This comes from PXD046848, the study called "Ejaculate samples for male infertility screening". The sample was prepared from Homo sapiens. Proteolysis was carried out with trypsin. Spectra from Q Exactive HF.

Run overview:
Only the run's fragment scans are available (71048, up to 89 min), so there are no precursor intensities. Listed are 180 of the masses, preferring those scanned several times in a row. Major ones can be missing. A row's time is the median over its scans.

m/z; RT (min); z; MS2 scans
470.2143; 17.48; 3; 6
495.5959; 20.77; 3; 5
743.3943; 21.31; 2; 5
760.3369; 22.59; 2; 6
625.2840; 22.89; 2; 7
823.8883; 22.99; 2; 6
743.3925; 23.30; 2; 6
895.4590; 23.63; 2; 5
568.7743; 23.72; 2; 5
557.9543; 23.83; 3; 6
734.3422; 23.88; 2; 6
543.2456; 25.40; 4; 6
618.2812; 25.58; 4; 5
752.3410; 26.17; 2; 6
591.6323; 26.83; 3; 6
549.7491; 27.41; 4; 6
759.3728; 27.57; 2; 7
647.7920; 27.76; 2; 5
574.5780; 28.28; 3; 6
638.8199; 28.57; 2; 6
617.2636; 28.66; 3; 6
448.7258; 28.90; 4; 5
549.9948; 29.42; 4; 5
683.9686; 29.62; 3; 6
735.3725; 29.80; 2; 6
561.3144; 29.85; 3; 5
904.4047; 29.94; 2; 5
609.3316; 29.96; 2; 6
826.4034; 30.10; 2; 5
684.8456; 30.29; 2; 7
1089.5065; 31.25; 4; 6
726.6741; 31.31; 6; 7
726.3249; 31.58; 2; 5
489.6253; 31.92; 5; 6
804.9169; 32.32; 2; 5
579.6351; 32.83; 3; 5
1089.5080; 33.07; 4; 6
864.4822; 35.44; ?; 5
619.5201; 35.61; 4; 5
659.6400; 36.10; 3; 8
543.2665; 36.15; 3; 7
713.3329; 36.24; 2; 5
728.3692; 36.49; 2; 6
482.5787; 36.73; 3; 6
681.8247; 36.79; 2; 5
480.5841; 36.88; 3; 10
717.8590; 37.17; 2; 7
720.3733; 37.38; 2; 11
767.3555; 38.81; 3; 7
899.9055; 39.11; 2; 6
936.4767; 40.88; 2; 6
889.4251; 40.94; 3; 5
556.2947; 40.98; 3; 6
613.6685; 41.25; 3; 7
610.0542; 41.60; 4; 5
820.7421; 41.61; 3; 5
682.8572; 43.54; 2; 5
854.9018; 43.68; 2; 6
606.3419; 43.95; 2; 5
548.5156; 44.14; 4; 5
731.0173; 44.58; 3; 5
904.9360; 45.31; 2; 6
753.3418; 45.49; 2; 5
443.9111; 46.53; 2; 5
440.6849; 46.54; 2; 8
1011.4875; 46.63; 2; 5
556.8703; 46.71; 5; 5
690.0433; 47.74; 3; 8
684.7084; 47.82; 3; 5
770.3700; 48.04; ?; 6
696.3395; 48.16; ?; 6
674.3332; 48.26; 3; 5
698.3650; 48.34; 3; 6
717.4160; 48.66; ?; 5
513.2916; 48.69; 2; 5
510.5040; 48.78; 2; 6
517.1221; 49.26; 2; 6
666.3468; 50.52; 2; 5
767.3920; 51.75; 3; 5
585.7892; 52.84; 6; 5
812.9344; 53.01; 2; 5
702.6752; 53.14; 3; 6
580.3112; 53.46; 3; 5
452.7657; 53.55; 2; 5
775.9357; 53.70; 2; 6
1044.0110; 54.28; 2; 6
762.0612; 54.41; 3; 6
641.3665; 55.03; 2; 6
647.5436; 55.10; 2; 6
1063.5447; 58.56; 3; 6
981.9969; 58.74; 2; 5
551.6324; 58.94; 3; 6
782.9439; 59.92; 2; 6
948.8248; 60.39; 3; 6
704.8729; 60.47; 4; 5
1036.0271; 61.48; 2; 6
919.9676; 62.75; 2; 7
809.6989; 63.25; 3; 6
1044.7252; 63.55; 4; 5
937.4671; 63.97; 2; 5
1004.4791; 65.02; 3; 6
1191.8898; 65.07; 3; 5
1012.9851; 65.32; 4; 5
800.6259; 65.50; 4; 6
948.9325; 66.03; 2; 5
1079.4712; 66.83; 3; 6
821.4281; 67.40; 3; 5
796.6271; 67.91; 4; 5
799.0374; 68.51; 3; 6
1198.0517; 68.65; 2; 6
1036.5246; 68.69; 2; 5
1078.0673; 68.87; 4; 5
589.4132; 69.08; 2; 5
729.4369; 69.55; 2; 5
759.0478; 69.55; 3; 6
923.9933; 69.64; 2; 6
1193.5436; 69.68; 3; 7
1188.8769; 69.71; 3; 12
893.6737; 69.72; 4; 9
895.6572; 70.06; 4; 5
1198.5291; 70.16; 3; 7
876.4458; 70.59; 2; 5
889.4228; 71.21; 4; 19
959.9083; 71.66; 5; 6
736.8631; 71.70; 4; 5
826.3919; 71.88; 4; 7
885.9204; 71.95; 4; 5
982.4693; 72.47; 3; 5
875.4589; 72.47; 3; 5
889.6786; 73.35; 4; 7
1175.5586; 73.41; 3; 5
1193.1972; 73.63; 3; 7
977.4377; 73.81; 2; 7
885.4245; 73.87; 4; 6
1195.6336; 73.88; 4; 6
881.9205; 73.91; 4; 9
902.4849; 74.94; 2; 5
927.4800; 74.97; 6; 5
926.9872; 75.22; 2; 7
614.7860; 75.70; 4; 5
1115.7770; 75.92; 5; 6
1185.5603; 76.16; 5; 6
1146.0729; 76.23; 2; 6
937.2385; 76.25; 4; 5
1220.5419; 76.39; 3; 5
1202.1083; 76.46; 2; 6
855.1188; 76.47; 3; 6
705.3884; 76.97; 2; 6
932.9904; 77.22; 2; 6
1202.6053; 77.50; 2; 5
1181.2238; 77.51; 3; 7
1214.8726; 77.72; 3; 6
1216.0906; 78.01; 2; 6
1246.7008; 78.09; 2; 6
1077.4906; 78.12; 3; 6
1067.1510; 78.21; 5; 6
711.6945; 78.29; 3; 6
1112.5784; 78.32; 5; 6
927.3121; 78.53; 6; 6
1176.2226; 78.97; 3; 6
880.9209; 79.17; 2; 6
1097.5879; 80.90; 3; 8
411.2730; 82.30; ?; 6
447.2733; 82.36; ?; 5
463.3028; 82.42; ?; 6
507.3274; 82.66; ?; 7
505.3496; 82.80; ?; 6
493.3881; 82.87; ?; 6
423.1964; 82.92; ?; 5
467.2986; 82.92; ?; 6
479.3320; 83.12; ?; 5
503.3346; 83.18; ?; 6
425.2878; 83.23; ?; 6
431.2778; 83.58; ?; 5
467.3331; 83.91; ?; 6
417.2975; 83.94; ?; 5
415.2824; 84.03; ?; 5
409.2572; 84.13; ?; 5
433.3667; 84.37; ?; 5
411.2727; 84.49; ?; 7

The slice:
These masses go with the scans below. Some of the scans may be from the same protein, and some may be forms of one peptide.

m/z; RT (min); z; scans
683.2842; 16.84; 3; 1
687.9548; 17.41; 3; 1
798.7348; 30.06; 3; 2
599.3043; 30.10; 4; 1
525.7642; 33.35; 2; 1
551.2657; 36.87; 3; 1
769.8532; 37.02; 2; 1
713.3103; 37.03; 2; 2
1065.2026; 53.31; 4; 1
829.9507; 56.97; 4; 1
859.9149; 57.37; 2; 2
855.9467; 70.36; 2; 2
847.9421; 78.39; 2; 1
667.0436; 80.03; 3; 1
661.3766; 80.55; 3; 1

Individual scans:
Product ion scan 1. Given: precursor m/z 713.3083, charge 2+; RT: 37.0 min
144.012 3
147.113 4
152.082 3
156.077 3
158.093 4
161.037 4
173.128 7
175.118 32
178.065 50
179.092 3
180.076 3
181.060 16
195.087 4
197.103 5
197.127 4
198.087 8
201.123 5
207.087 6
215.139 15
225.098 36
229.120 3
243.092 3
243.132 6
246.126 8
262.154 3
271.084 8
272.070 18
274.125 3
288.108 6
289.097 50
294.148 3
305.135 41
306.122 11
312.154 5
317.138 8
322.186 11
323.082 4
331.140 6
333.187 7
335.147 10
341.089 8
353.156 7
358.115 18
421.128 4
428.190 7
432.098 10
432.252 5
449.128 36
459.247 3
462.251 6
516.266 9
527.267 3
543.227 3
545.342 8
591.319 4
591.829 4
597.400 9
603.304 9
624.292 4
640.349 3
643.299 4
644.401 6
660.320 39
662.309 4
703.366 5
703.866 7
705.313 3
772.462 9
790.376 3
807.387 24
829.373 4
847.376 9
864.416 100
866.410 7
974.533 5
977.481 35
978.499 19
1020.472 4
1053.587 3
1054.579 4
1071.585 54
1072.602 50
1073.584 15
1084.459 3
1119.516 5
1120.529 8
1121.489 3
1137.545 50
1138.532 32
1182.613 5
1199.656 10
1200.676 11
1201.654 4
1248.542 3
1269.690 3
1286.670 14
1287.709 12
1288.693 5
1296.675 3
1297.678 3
Likeliest peptide: C[+57.0215]QC[+57.0215]LGFGSGHFR 99%
Protein: Fibronectin (FN1, P02751)
Annotated peaks: 158.093 y(1)-NH3; 175.118 y(1); 271.084 b(2)-H2O; 272.070 b(2)-NH3; 289.097 b(2); 322.186 y(2); 421.128 a(3); 432.098 b(3)-NH3; 449.128 b(3); 459.247 y(3); 516.266 y(4); 603.304 y(5); 624.292 y(11)-H2O²⁺; 643.299 y(6)-NH3; 660.320 y(6); 790.376 y(7)-NH3; 807.387 y(7); 847.376 y(8)-NH3; 864.416 y(8); 977.481 y(9); 1119.516 y(10)-H2O; 1137.545 y(10); 1248.542 y(11)-NH3

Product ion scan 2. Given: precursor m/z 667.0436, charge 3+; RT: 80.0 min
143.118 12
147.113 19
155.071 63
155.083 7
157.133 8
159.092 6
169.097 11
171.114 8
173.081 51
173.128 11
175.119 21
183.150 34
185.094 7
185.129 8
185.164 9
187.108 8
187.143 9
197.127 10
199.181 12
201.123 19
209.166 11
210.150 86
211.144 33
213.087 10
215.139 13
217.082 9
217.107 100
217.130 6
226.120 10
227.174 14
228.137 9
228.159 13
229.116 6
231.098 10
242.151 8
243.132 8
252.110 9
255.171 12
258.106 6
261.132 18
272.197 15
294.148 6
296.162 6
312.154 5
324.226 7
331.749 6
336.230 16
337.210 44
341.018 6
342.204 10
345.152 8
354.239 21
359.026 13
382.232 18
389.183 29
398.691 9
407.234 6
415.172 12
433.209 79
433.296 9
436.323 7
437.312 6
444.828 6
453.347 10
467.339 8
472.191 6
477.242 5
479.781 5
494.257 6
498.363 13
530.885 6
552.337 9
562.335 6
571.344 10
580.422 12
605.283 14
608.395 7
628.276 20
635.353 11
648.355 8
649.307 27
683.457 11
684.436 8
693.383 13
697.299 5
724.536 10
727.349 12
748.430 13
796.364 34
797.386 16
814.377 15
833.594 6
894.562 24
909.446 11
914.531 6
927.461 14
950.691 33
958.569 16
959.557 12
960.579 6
Likeliest peptide: NHYGGVVSLIPLILDLM[+15.9949]K selected as M+1 90%
Protein: Sperm acrosome-associated protein 9 (SPACA9, Q96E40)
Annotated peaks: 147.113 y(1); 252.110 b(2); 294.148 y(2); 398.691 b(8)-H2O²⁺; 407.234 y(3); 415.172 b(3); 472.191 b(4); 479.781 y(8)²⁺; 571.344 y(5)-CH4SO; 628.276 b(6); 635.353 y(5); 727.349 b(7); 748.430 y(6); 796.364 b(8)-H2O; 814.377 b(8); 894.562 y(8)-CH4SO; 909.446 b(9)-H2O; 927.461 b(9); 958.569 y(8)

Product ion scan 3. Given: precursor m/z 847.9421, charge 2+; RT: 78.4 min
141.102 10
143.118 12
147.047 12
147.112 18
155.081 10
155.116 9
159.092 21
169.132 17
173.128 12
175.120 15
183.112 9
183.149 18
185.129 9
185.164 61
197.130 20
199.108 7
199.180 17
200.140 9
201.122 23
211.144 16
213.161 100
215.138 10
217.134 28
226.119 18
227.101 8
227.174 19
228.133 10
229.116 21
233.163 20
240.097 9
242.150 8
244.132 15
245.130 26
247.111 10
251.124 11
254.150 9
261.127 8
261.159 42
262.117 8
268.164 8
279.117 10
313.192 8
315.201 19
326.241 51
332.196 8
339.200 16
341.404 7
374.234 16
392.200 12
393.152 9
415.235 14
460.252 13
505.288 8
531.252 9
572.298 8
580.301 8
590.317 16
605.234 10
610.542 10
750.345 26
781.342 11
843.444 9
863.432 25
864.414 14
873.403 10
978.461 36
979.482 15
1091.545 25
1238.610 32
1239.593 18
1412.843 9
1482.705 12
Likeliest peptide: VLLMFLDIC[+57.0215]SELNK 99%
Protein: Sperm acrosome-associated protein 9 (SPACA9, Q96E40)
Annotated peaks: 147.112 y(1); 185.164 a(2); 213.161 b(2); 244.132 y(2)-NH3; 261.159 y(2); 326.241 b(3); 374.234 y(3); 392.200 LMF internal; 505.288 LLMF internal; 572.298 y(5)-H2O; 590.317 y(5); 750.345 y(6); 863.432 y(7); 978.461 y(8); 1091.545 y(9); 1238.610 y(10)

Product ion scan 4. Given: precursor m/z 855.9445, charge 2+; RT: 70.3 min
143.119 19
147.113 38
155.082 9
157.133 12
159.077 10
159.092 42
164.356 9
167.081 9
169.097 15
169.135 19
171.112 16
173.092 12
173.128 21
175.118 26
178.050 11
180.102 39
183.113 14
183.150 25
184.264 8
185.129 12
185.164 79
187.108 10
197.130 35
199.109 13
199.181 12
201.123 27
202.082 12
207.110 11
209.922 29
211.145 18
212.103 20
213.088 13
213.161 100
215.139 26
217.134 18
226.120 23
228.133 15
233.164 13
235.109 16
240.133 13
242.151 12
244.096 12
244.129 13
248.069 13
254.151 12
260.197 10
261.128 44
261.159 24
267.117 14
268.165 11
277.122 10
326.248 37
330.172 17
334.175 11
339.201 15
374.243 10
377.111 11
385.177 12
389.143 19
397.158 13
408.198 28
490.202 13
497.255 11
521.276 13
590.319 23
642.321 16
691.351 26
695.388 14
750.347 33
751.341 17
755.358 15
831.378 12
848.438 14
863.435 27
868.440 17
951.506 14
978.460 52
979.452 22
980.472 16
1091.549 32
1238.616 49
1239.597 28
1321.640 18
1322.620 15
Relative to scan 3, the neutral mass is about 16.00 Da heavier. Shared peaks include scan 3's y(2), y(3), y(5), y(6), y(7), y(8), y(9) and y(10).
Likeliest peptide: VLLM[+15.9949]FLDIC[+57.0215]SELNK 99%
Protein: Sperm acrosome-associated protein 9 (SPACA9, Q96E40)
Annotated peaks: 147.113 y(1); 185.164 a(2); 213.161 b(2); 244.129 y(2)-NH3; 261.159 y(2); 326.248 b(3); 374.243 y(3); 408.198 LM[+15.9949]F internal; 490.202 IC[+57.0215]SE internal; 590.319 y(5); 750.347 y(6); 863.435 y(7); 978.460 y(8); 1091.549 y(9); 1238.616 y(10)

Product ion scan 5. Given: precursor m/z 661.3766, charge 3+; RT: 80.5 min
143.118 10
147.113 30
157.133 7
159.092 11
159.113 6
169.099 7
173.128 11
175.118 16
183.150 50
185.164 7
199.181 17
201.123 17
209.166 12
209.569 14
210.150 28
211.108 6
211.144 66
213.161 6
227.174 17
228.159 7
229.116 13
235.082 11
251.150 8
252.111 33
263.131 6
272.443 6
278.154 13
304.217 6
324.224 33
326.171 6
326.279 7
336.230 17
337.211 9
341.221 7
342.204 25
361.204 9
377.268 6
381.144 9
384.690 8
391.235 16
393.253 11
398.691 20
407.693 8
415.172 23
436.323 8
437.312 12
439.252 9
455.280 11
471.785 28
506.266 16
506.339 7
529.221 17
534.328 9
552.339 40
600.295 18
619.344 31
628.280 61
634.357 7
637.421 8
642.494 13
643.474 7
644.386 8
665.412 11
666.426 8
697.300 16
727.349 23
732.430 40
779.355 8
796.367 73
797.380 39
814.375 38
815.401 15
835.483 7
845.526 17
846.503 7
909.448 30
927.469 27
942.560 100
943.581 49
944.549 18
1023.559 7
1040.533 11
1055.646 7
Likeliest peptide: NHYGGVVSLIPLILDLMK 99%
Protein: Sperm acrosome-associated protein 9 (SPACA9, Q96E40)
Annotated peaks: 147.113 y(1); 173.128 SL-CO internal; 183.150 IP-CO internal; 199.181 LI-CO internal; 201.123 SL internal; 211.144 IP internal; 227.174 LI internal; 229.116 LD internal; 235.082 b(2)-NH3; 252.111 b(2); 278.154 y(2); 324.224 LIP internal; 391.235 y(3); 398.691 b(8)-H2O²⁺; 407.693 b(8)²⁺; 415.172 b(3); 437.312 LIPL internal; 471.785 y(8)²⁺; 506.266 y(4); 529.221 b(5); 552.339 PLILD internal; 619.344 y(5); 628.280 b(6); 727.349 b(7); 732.430 y(6); 796.367 b(8)-H2O; 814.375 b(8); 845.526 y(7); 909.448 b(9)-H2O; 927.469 b(9); 942.560 y(8); 1040.533 b(10); 1055.646 y(9)

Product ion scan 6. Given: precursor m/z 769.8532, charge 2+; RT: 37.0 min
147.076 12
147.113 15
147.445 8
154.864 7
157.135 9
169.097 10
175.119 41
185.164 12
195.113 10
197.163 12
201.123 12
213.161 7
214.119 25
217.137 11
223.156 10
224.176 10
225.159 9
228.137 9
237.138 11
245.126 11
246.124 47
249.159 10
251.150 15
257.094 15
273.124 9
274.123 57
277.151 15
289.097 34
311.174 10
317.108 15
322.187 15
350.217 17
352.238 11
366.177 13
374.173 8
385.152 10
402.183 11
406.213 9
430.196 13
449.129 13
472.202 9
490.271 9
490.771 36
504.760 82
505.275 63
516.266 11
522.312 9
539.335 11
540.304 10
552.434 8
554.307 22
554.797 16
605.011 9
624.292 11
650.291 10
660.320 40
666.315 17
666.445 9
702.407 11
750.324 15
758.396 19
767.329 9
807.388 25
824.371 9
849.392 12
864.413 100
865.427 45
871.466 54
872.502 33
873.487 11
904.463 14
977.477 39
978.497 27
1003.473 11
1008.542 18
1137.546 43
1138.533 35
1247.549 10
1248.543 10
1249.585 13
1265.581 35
Relative to scan 1, this peptide measures about 113.09 Da heavier. The peaks in common include scan 1's y(1), y(2), y(4), y(6), y(7) and y(8). Moved by the same mass: scan 1's b(2) to 402.183 (b(3) here).
Likeliest peptide: LC[+57.0215]QC[+57.0215]LGFGSGHFR 99%
Protein: Fibronectin (FN1, P02751)
Annotated peaks: 175.119 y(1); 246.124 a(2); 274.123 b(2); 322.187 y(2); 385.152 b(3)-NH3; 402.183 b(3); 449.129 C[+57.0215]QC[+57.0215] internal; 516.266 y(4); 624.292 y(11)-H2O²⁺; 660.320 y(6); 807.388 y(7); 864.413 y(8); 1248.543 y(11)-NH3; 1265.581 y(11)

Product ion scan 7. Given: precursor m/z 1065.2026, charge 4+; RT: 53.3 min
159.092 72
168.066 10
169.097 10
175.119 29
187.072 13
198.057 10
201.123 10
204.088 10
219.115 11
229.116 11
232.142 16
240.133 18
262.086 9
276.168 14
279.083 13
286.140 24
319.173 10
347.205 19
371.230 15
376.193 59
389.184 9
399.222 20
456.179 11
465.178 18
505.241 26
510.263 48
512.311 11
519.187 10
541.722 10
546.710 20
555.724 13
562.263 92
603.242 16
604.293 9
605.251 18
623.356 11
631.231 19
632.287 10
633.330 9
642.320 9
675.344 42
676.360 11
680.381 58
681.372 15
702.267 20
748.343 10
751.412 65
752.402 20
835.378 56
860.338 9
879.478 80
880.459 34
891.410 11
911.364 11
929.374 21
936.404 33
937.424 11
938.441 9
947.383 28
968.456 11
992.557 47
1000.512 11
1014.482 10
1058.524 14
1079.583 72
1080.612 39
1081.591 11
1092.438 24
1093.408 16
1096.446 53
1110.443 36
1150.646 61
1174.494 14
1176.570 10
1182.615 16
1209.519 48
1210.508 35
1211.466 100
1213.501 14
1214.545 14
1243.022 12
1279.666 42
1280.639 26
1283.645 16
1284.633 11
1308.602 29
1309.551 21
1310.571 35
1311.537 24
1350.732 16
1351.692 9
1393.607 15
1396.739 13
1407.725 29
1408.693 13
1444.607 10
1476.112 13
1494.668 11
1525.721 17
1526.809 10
Likeliest peptide: C[+57.0215]FDHAAGTSYVVGETWEKPYQGWM[+15.9949]MVDC[+57.0215]TC[+57.0215]LGEGSGR 50%; else C[+57.0215]FDHAAGTSYVVGETWEKPYQGWMM[+15.9949]VDC[+57.0215]TC[+57.0215]LGEGSGR 45%
Protein: Fibronectin (FN1, P02751)
Annotated peaks, assuming the first: 159.092 immonium W; 175.119 y(1); 232.142 y(2); 286.140 VGE internal; 319.173 y(3); 376.193 y(4); 389.184 PYQ internal; 465.178 b(9)-H2O²⁺; 505.241 y(5); 546.710 b(10)-H2O²⁺; 555.724 b(10)²⁺; 562.263 y(6); 605.251 b(11)²⁺; 631.231 b(5); 632.287 PYQGW internal; 675.344 y(7); 702.267 b(6); 835.378 y(8); 860.338 b(8); 929.374 b(9)-H2O; 936.404 y(9); 947.383 b(9); 1092.438 b(10)-H2O; 1096.446 y(10); 1110.443 b(10); 1174.494 y(20)²⁺; 1209.519 b(11); 1211.466 y(11); 1310.571 y(12)

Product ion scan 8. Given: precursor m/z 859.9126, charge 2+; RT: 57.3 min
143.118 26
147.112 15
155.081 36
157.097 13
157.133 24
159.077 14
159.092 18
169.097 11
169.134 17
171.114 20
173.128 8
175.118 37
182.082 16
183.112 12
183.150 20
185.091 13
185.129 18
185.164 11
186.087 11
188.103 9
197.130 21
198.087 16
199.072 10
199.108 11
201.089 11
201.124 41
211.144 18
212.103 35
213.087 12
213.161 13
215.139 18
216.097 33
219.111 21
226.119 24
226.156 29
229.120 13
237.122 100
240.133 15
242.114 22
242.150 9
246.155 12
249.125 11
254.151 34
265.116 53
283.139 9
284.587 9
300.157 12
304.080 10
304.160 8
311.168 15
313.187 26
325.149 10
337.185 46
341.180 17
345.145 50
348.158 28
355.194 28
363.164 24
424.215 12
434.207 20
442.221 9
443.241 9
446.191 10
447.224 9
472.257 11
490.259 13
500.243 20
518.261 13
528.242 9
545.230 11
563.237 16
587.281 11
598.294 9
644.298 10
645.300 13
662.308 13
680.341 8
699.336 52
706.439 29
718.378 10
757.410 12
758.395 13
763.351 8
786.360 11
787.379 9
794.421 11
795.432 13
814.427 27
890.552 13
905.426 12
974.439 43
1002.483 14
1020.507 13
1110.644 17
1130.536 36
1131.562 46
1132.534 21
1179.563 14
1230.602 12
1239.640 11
Likeliest peptide: NTFAEVTGLSPGVTYY 99%
Protein: Fibronectin (FN1, P02751)
Annotated peaks: 182.082 y(1); 188.103 a(2); 198.087 b(2)-H2O; 199.072 b(2)-NH3; 216.097 b(2); 345.145 y(2); 363.164 b(3); 434.207 b(4); 446.191 y(3); 545.230 b(5)-H2O; 563.237 b(5); 644.298 b(6)-H2O; 645.300 b(6)-NH3; 662.308 b(6); 699.336 y(6); 763.351 b(7); 786.360 y(7); 1002.483 b(10)-H2O; 1020.507 b(10)

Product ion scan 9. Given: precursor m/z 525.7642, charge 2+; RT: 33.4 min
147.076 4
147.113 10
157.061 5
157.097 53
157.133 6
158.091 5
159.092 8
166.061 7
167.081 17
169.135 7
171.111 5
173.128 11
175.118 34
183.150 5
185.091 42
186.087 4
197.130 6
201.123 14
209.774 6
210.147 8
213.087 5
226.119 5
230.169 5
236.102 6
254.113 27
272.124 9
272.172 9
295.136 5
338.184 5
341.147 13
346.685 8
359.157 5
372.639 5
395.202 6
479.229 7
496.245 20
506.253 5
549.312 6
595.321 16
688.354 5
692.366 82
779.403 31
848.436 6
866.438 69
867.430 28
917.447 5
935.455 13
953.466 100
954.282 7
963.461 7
Likeliest peptide: PSSSPVTGYR 99%
Protein: Fibronectin (FN1, P02751)
Annotated peaks: 157.097 a(2); 158.091 y(1)-NH3; 167.081 b(2)-H2O; 169.135 PV-CO internal; 173.128 VT-CO internal; 175.118 y(1); 185.091 b(2); 197.130 PV internal; 201.123 VT internal; 254.113 b(3)-H2O; 272.124 b(3); 338.184 y(2); 341.147 b(4)-H2O; 346.685 y(6)²⁺; 359.157 b(4); 395.202 y(3); 479.229 y(4)-NH3; 496.245 y(4); 595.321 y(5); 692.366 y(6); 779.403 y(7); 848.436 y(8)-H2O; 866.438 y(8); 935.455 y(9)-H2O; 953.466 y(9)

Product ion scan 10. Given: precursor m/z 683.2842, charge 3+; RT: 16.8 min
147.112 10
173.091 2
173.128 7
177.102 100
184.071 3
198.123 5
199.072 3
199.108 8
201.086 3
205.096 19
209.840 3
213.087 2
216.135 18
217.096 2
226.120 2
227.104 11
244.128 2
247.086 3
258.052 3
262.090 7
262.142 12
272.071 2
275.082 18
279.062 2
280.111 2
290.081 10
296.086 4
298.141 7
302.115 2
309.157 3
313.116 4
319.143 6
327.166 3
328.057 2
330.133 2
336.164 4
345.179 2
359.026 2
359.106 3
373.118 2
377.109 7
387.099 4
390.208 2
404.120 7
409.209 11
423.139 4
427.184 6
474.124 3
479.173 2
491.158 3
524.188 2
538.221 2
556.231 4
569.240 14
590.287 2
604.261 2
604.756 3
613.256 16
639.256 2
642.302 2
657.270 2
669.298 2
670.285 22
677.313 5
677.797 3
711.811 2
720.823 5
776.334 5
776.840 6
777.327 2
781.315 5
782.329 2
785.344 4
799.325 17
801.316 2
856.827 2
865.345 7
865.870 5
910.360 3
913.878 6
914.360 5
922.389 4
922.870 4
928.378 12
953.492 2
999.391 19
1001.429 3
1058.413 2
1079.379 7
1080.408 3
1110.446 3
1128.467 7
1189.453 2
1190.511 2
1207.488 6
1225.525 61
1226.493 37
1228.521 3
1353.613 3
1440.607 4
Likeliest peptide: GFNC[+57.0215]ESKPEAEETC[+57.0215]FDK 99%
Protein: Fibronectin (FN1, P02751)
Annotated peaks: 147.112 y(1); 173.091 EA-CO internal; 177.102 a(2); 198.123 SK-H2O internal; 199.108 PE-CO internal; 201.086 EA internal; 205.096 b(2); 216.135 SK internal; 227.104 PE internal; 244.128 y(2)-H2O; 247.086 NC[+57.0215]-CO internal; 262.142 y(2); 272.071 C[+57.0215]E-H2O internal; 275.082 NC[+57.0215] internal; 290.081 C[+57.0215]E internal; 298.141 PEA internal; 302.115 b(3)-NH3; 319.143 b(3); 327.166 ESK-H2O internal; 330.133 EAE internal; 345.179 ESK internal; 409.209 y(3); 427.184 PEAE internal; 479.173 b(4); 491.158 NC[+57.0215]ES internal; 556.231 PEAEE internal; 569.240 y(4); 604.261 y(10)-H2O²⁺; 613.256 y(10)²⁺; 670.285 y(5); 677.313 y(11)²⁺; 711.811 y(12)-H2O²⁺; 720.823 y(12)²⁺; 776.334 y(13)-H2O²⁺; 776.840 y(13)-NH3²⁺; 781.315 y(6)-H2O; 785.344 y(13)²⁺; 799.325 y(6); 856.827 y(14)-NH3²⁺; 865.345 y(14)²⁺; 910.360 y(7)-H2O; 913.878 y(15)-NH3²⁺; 922.389 y(15)²⁺; 928.378 y(7); 999.391 y(8); 1110.446 y(9)-H2O; 1128.467 y(9); 1207.488 y(10)-H2O; 1225.525 y(10); 1353.613 y(11); 1440.607 y(12)

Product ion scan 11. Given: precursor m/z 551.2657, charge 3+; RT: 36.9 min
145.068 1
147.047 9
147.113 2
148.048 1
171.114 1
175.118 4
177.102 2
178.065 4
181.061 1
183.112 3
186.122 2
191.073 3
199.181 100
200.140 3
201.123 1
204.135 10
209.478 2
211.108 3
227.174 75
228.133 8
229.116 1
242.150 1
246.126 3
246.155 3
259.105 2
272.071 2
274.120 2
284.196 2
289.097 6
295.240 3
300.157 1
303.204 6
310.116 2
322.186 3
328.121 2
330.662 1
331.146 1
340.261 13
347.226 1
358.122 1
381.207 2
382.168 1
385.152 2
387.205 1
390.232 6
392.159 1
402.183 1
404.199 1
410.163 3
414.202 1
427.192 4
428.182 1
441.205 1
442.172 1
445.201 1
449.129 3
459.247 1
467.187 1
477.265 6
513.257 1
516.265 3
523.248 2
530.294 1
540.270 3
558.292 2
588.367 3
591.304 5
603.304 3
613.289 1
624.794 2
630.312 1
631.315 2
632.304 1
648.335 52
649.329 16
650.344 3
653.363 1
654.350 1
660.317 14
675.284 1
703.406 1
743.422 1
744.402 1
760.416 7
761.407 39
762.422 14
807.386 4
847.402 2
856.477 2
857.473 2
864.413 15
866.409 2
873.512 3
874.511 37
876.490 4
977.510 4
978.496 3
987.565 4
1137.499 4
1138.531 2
Compared with scan 6, the neutral mass is about 113.08 Da heavier. Shared peaks include scan 6's y(1), y(2), y(4), y(6), y(7) and y(8). Moved by the same mass: scan 6's b(2) to 387.205 (b(3) here).
Likeliest peptide: LLC[+57.0215]QC[+57.0215]LGFGSGHFR 99%
Protein: Fibronectin (FN1, P02751)
Annotated peaks: 175.118 y(1); 199.181 a(2); 227.174 b(2); 322.186 y(2); 330.662 y(6)²⁺; 387.205 b(3); 404.199 y(7)²⁺; 449.129 C[+57.0215]QC[+57.0215] internal; 459.247 y(3); 516.265 y(4); 603.304 y(5); 624.794 y(11)-NH3²⁺; 660.317 y(6); 675.284 b(5); 807.386 y(7); 864.413 y(8); 977.510 y(9)
Apparently also in the isolation window: LLIIGNSSVGK, charge 2, m/z 550.84; its peaks: 147.113 y(1); 204.135 y(2); 303.204 y(3); 390.232 y(4); 477.265 y(5); 591.304 y(6); 761.407 y(8)

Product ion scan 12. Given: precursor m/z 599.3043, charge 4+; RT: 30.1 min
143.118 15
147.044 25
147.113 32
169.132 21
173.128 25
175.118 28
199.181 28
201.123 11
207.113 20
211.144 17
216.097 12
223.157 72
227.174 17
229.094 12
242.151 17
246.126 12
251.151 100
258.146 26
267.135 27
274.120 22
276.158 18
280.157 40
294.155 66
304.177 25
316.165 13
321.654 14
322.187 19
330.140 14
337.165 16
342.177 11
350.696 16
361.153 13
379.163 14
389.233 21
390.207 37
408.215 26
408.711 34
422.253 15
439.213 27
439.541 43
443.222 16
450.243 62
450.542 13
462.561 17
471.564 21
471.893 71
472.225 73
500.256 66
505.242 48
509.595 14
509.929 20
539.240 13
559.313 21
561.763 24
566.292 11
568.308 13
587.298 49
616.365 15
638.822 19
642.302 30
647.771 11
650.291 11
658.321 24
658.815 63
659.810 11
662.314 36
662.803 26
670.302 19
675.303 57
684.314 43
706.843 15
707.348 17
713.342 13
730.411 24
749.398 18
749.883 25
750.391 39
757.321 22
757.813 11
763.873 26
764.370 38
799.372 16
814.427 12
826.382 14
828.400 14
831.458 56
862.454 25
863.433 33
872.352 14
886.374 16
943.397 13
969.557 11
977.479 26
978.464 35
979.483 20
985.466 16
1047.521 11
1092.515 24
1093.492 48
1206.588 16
Likeliest peptide: LC[+57.0215]QHFEAVHSGTPVTNNLLEK 99%
Protein: Sperm acrosome-associated protein 9 (SPACA9, Q96E40)
Annotated peaks: 147.113 y(1); 246.126 a(2); 258.146 y(2)-H2O; 274.120 b(2); 276.158 y(2); 389.233 y(3); 539.240 b(4); 561.763 b(9)²⁺; 616.365 y(5); 675.303 b(12)-H2O²⁺; 684.314 b(12)²⁺; 730.411 y(6); 814.427 y(7)-NH3; 831.458 y(7); 886.374 b(7); 985.466 b(8)

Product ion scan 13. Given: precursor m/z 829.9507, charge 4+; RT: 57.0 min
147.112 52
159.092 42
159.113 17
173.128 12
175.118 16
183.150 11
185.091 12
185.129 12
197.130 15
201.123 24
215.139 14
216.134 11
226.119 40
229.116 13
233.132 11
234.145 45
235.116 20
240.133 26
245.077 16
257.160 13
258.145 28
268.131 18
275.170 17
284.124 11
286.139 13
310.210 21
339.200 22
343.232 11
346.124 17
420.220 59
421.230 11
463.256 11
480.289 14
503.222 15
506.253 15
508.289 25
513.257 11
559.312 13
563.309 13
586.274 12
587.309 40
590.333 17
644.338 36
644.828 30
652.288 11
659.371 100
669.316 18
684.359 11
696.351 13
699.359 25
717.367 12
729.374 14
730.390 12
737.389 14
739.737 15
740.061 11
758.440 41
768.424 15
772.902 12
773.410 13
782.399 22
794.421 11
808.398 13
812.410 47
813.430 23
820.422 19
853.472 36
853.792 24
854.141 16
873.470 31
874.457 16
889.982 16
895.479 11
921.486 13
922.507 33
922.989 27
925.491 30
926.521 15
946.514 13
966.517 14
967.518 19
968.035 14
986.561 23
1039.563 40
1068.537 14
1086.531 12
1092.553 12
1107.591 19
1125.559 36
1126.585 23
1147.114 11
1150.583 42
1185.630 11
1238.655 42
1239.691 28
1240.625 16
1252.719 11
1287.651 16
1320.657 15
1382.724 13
Likeliest peptide: KTDELPQLVTLPHPN[+0.9840]LHGPEILDVPSTVQK 65%; else KTDELPQLVTLPHPNLHGPEILDVPSTVQK selected as M+1 10%; else another sequence or form 25%
Protein: Fibronectin (FN1, P02751), if the peptide is right
Annotated peaks, assuming the first: 147.112 y(1); 257.160 y(2)-H2O; 258.145 y(2)-NH3; 268.131 PST-H2O internal; 275.170 y(2); 284.124 GPE internal; 286.139 PST internal; 339.200 LPQ internal; 346.124 TDE internal; 463.256 b(8)²⁺; 559.312 a(5); 563.309 b(10)²⁺; 587.309 b(5); 659.371 y(6); 684.359 b(6); 740.061 b(20)³⁺; 758.440 y(7); 812.410 b(7); 853.792 b(23)³⁺; 873.470 y(8); 874.457 y(16)²⁺; 922.989 y(17)²⁺; 925.491 b(8); 968.035 b(17)²⁺; 986.561 y(9); 1107.591 b(10)-H2O; 1147.114 y(21)²⁺

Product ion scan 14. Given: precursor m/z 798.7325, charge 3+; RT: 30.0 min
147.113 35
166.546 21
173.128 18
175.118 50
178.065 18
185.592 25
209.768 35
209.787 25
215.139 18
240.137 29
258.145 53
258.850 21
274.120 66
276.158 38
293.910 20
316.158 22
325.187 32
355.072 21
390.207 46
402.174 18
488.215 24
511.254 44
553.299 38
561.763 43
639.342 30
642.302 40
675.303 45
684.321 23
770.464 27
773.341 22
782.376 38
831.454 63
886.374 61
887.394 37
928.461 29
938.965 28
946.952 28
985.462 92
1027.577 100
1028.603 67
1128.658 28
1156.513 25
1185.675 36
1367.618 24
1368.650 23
Same neutral mass as scan 12, at another charge and at about the same time. The peaks in common include that scan's b(2), b(7), b(8), b(9)²⁺, b(12)²⁺, y(1), y(2) and y(7).
Likeliest peptide: LC[+57.0215]QHFEAVHSGTPVTNNLLEK 99%
Protein: Sperm acrosome-associated protein 9 (SPACA9, Q96E40)
Annotated peaks: 147.113 y(1); 258.145 y(2)-H2O; 274.120 b(2); 276.158 y(2); 402.174 b(3); 561.763 b(9)²⁺; 675.303 b(12)-H2O²⁺; 684.321 b(12)²⁺; 782.376 b(14)²⁺; 831.454 y(7); 886.374 b(7); 946.952 b(17)²⁺; 985.462 b(8); 1027.577 y(9); 1367.618 b(12)

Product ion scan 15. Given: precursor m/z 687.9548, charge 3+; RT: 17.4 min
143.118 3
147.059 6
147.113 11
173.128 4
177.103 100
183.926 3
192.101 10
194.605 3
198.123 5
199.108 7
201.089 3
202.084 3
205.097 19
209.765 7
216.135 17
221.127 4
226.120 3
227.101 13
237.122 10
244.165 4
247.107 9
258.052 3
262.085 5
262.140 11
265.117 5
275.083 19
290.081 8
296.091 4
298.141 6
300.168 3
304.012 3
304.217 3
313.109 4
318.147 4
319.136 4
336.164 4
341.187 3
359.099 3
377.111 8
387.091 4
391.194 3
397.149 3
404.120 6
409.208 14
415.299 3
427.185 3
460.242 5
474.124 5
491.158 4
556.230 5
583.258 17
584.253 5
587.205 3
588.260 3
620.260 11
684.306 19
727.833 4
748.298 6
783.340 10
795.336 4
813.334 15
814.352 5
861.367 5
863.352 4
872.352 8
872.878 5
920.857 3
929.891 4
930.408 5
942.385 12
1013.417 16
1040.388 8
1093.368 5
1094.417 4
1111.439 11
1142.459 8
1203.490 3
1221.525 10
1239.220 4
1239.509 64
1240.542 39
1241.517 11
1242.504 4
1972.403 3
Against scan 10, this peptide measures about 14.01 Da heavier. Shared peaks include scan 10's b(2), b(3), y(1), y(2) and y(3). Moved by the same mass: that scan's y(4) to 583.258, y(5) to 684.306, y(6) to 813.334, y(7) to 942.385, y(8) to 1013.417.
Likeliest peptide: GFNC[+57.0215]ESKPEAEETC[+71.0371]FDK 90%
Protein: Fibronectin (FN1, P02751)
Annotated peaks: 147.113 y(1); 177.103 a(2); 198.123 SK-H2O internal; 199.108 PE-CO internal; 205.097 b(2); 216.135 SK internal; 227.101 PE internal; 262.085 C[+57.0215]E-CO internal; 262.140 y(2); 275.083 NC[+57.0215] internal; 290.081 C[+57.0215]E internal; 298.141 PEA internal; 319.136 b(3); 359.099 C[+57.0215]ES-H2O internal; 377.111 C[+57.0215]ES internal; 391.194 y(3)-H2O; 404.120 NC[+57.0215]E internal; 409.208 y(3); 491.158 NC[+57.0215]ES internal; 583.258 y(4); 620.260 y(10)²⁺; 684.306 y(5); 727.833 y(12)²⁺; 783.340 y(13)-H2O²⁺; 795.336 y(6)-H2O; 813.334 y(6); 863.352 y(14)-H2O²⁺; 872.352 y(14)²⁺; 920.857 y(15)-NH3²⁺; 942.385 y(7); 1013.417 y(8); 1142.459 y(9); 1221.525 y(10)-H2O; 1239.509 y(10)

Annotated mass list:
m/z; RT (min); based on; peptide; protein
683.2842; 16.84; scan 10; GFNC[+57.0215]ESKPEAEETC[+57.0215]FDK; FN1
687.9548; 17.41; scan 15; GFNC[+57.0215]ESKPEAEETC[+71.0371]FDK; FN1
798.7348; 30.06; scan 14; LC[+57.0215]QHFEAVHSGTPVTNNLLEK; SPACA9
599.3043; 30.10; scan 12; LC[+57.0215]QHFEAVHSGTPVTNNLLEK; SPACA9
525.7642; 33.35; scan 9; PSSSPVTGYR; FN1
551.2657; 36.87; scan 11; LLC[+57.0215]QC[+57.0215]LGFGSGHFR; FN1
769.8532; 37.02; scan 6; LC[+57.0215]QC[+57.0215]LGFGSGHFR; FN1
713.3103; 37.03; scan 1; C[+57.0215]QC[+57.0215]LGFGSGHFR; FN1
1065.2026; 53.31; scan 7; C[+57.0215]FDHAAGTSYVVGETWEKPYQGWM[+15.9949]MVDC[+57.0215]TC[+57.0215]LGEGSGR (site uncertain); FN1
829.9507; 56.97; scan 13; KTDELPQLVTLPHPN[+0.9840]LHGPEILDVPSTVQK (uncertain); FN1, if the peptide is right
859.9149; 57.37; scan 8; NTFAEVTGLSPGVTYY; FN1
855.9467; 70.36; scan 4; VLLM[+15.9949]FLDIC[+57.0215]SELNK; SPACA9
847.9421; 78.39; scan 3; VLLMFLDIC[+57.0215]SELNK; SPACA9
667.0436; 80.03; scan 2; NHYGGVVSLIPLILDLM[+15.9949]K selected as M+1; SPACA9
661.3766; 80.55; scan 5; NHYGGVVSLIPLILDLMK; SPACA9

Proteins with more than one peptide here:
- Scans 1, 6, 7, 8, 9, 10, 11 and 15: 7 peptides of Fibronectin (FN1, P02751). These scans cover residues 84-100, 186-222, 959-974, 1655-1664 and 2322-2335 of its 2477 residues. Scan 13 may belong here too.
- Scans 2, 3, 4, 5, 12 and 14: 3 peptides of Sperm acrosome-associated protein 9 (SPACA9, Q96E40). These scans cover residues 65-99 and 132-149 of its 222 residues.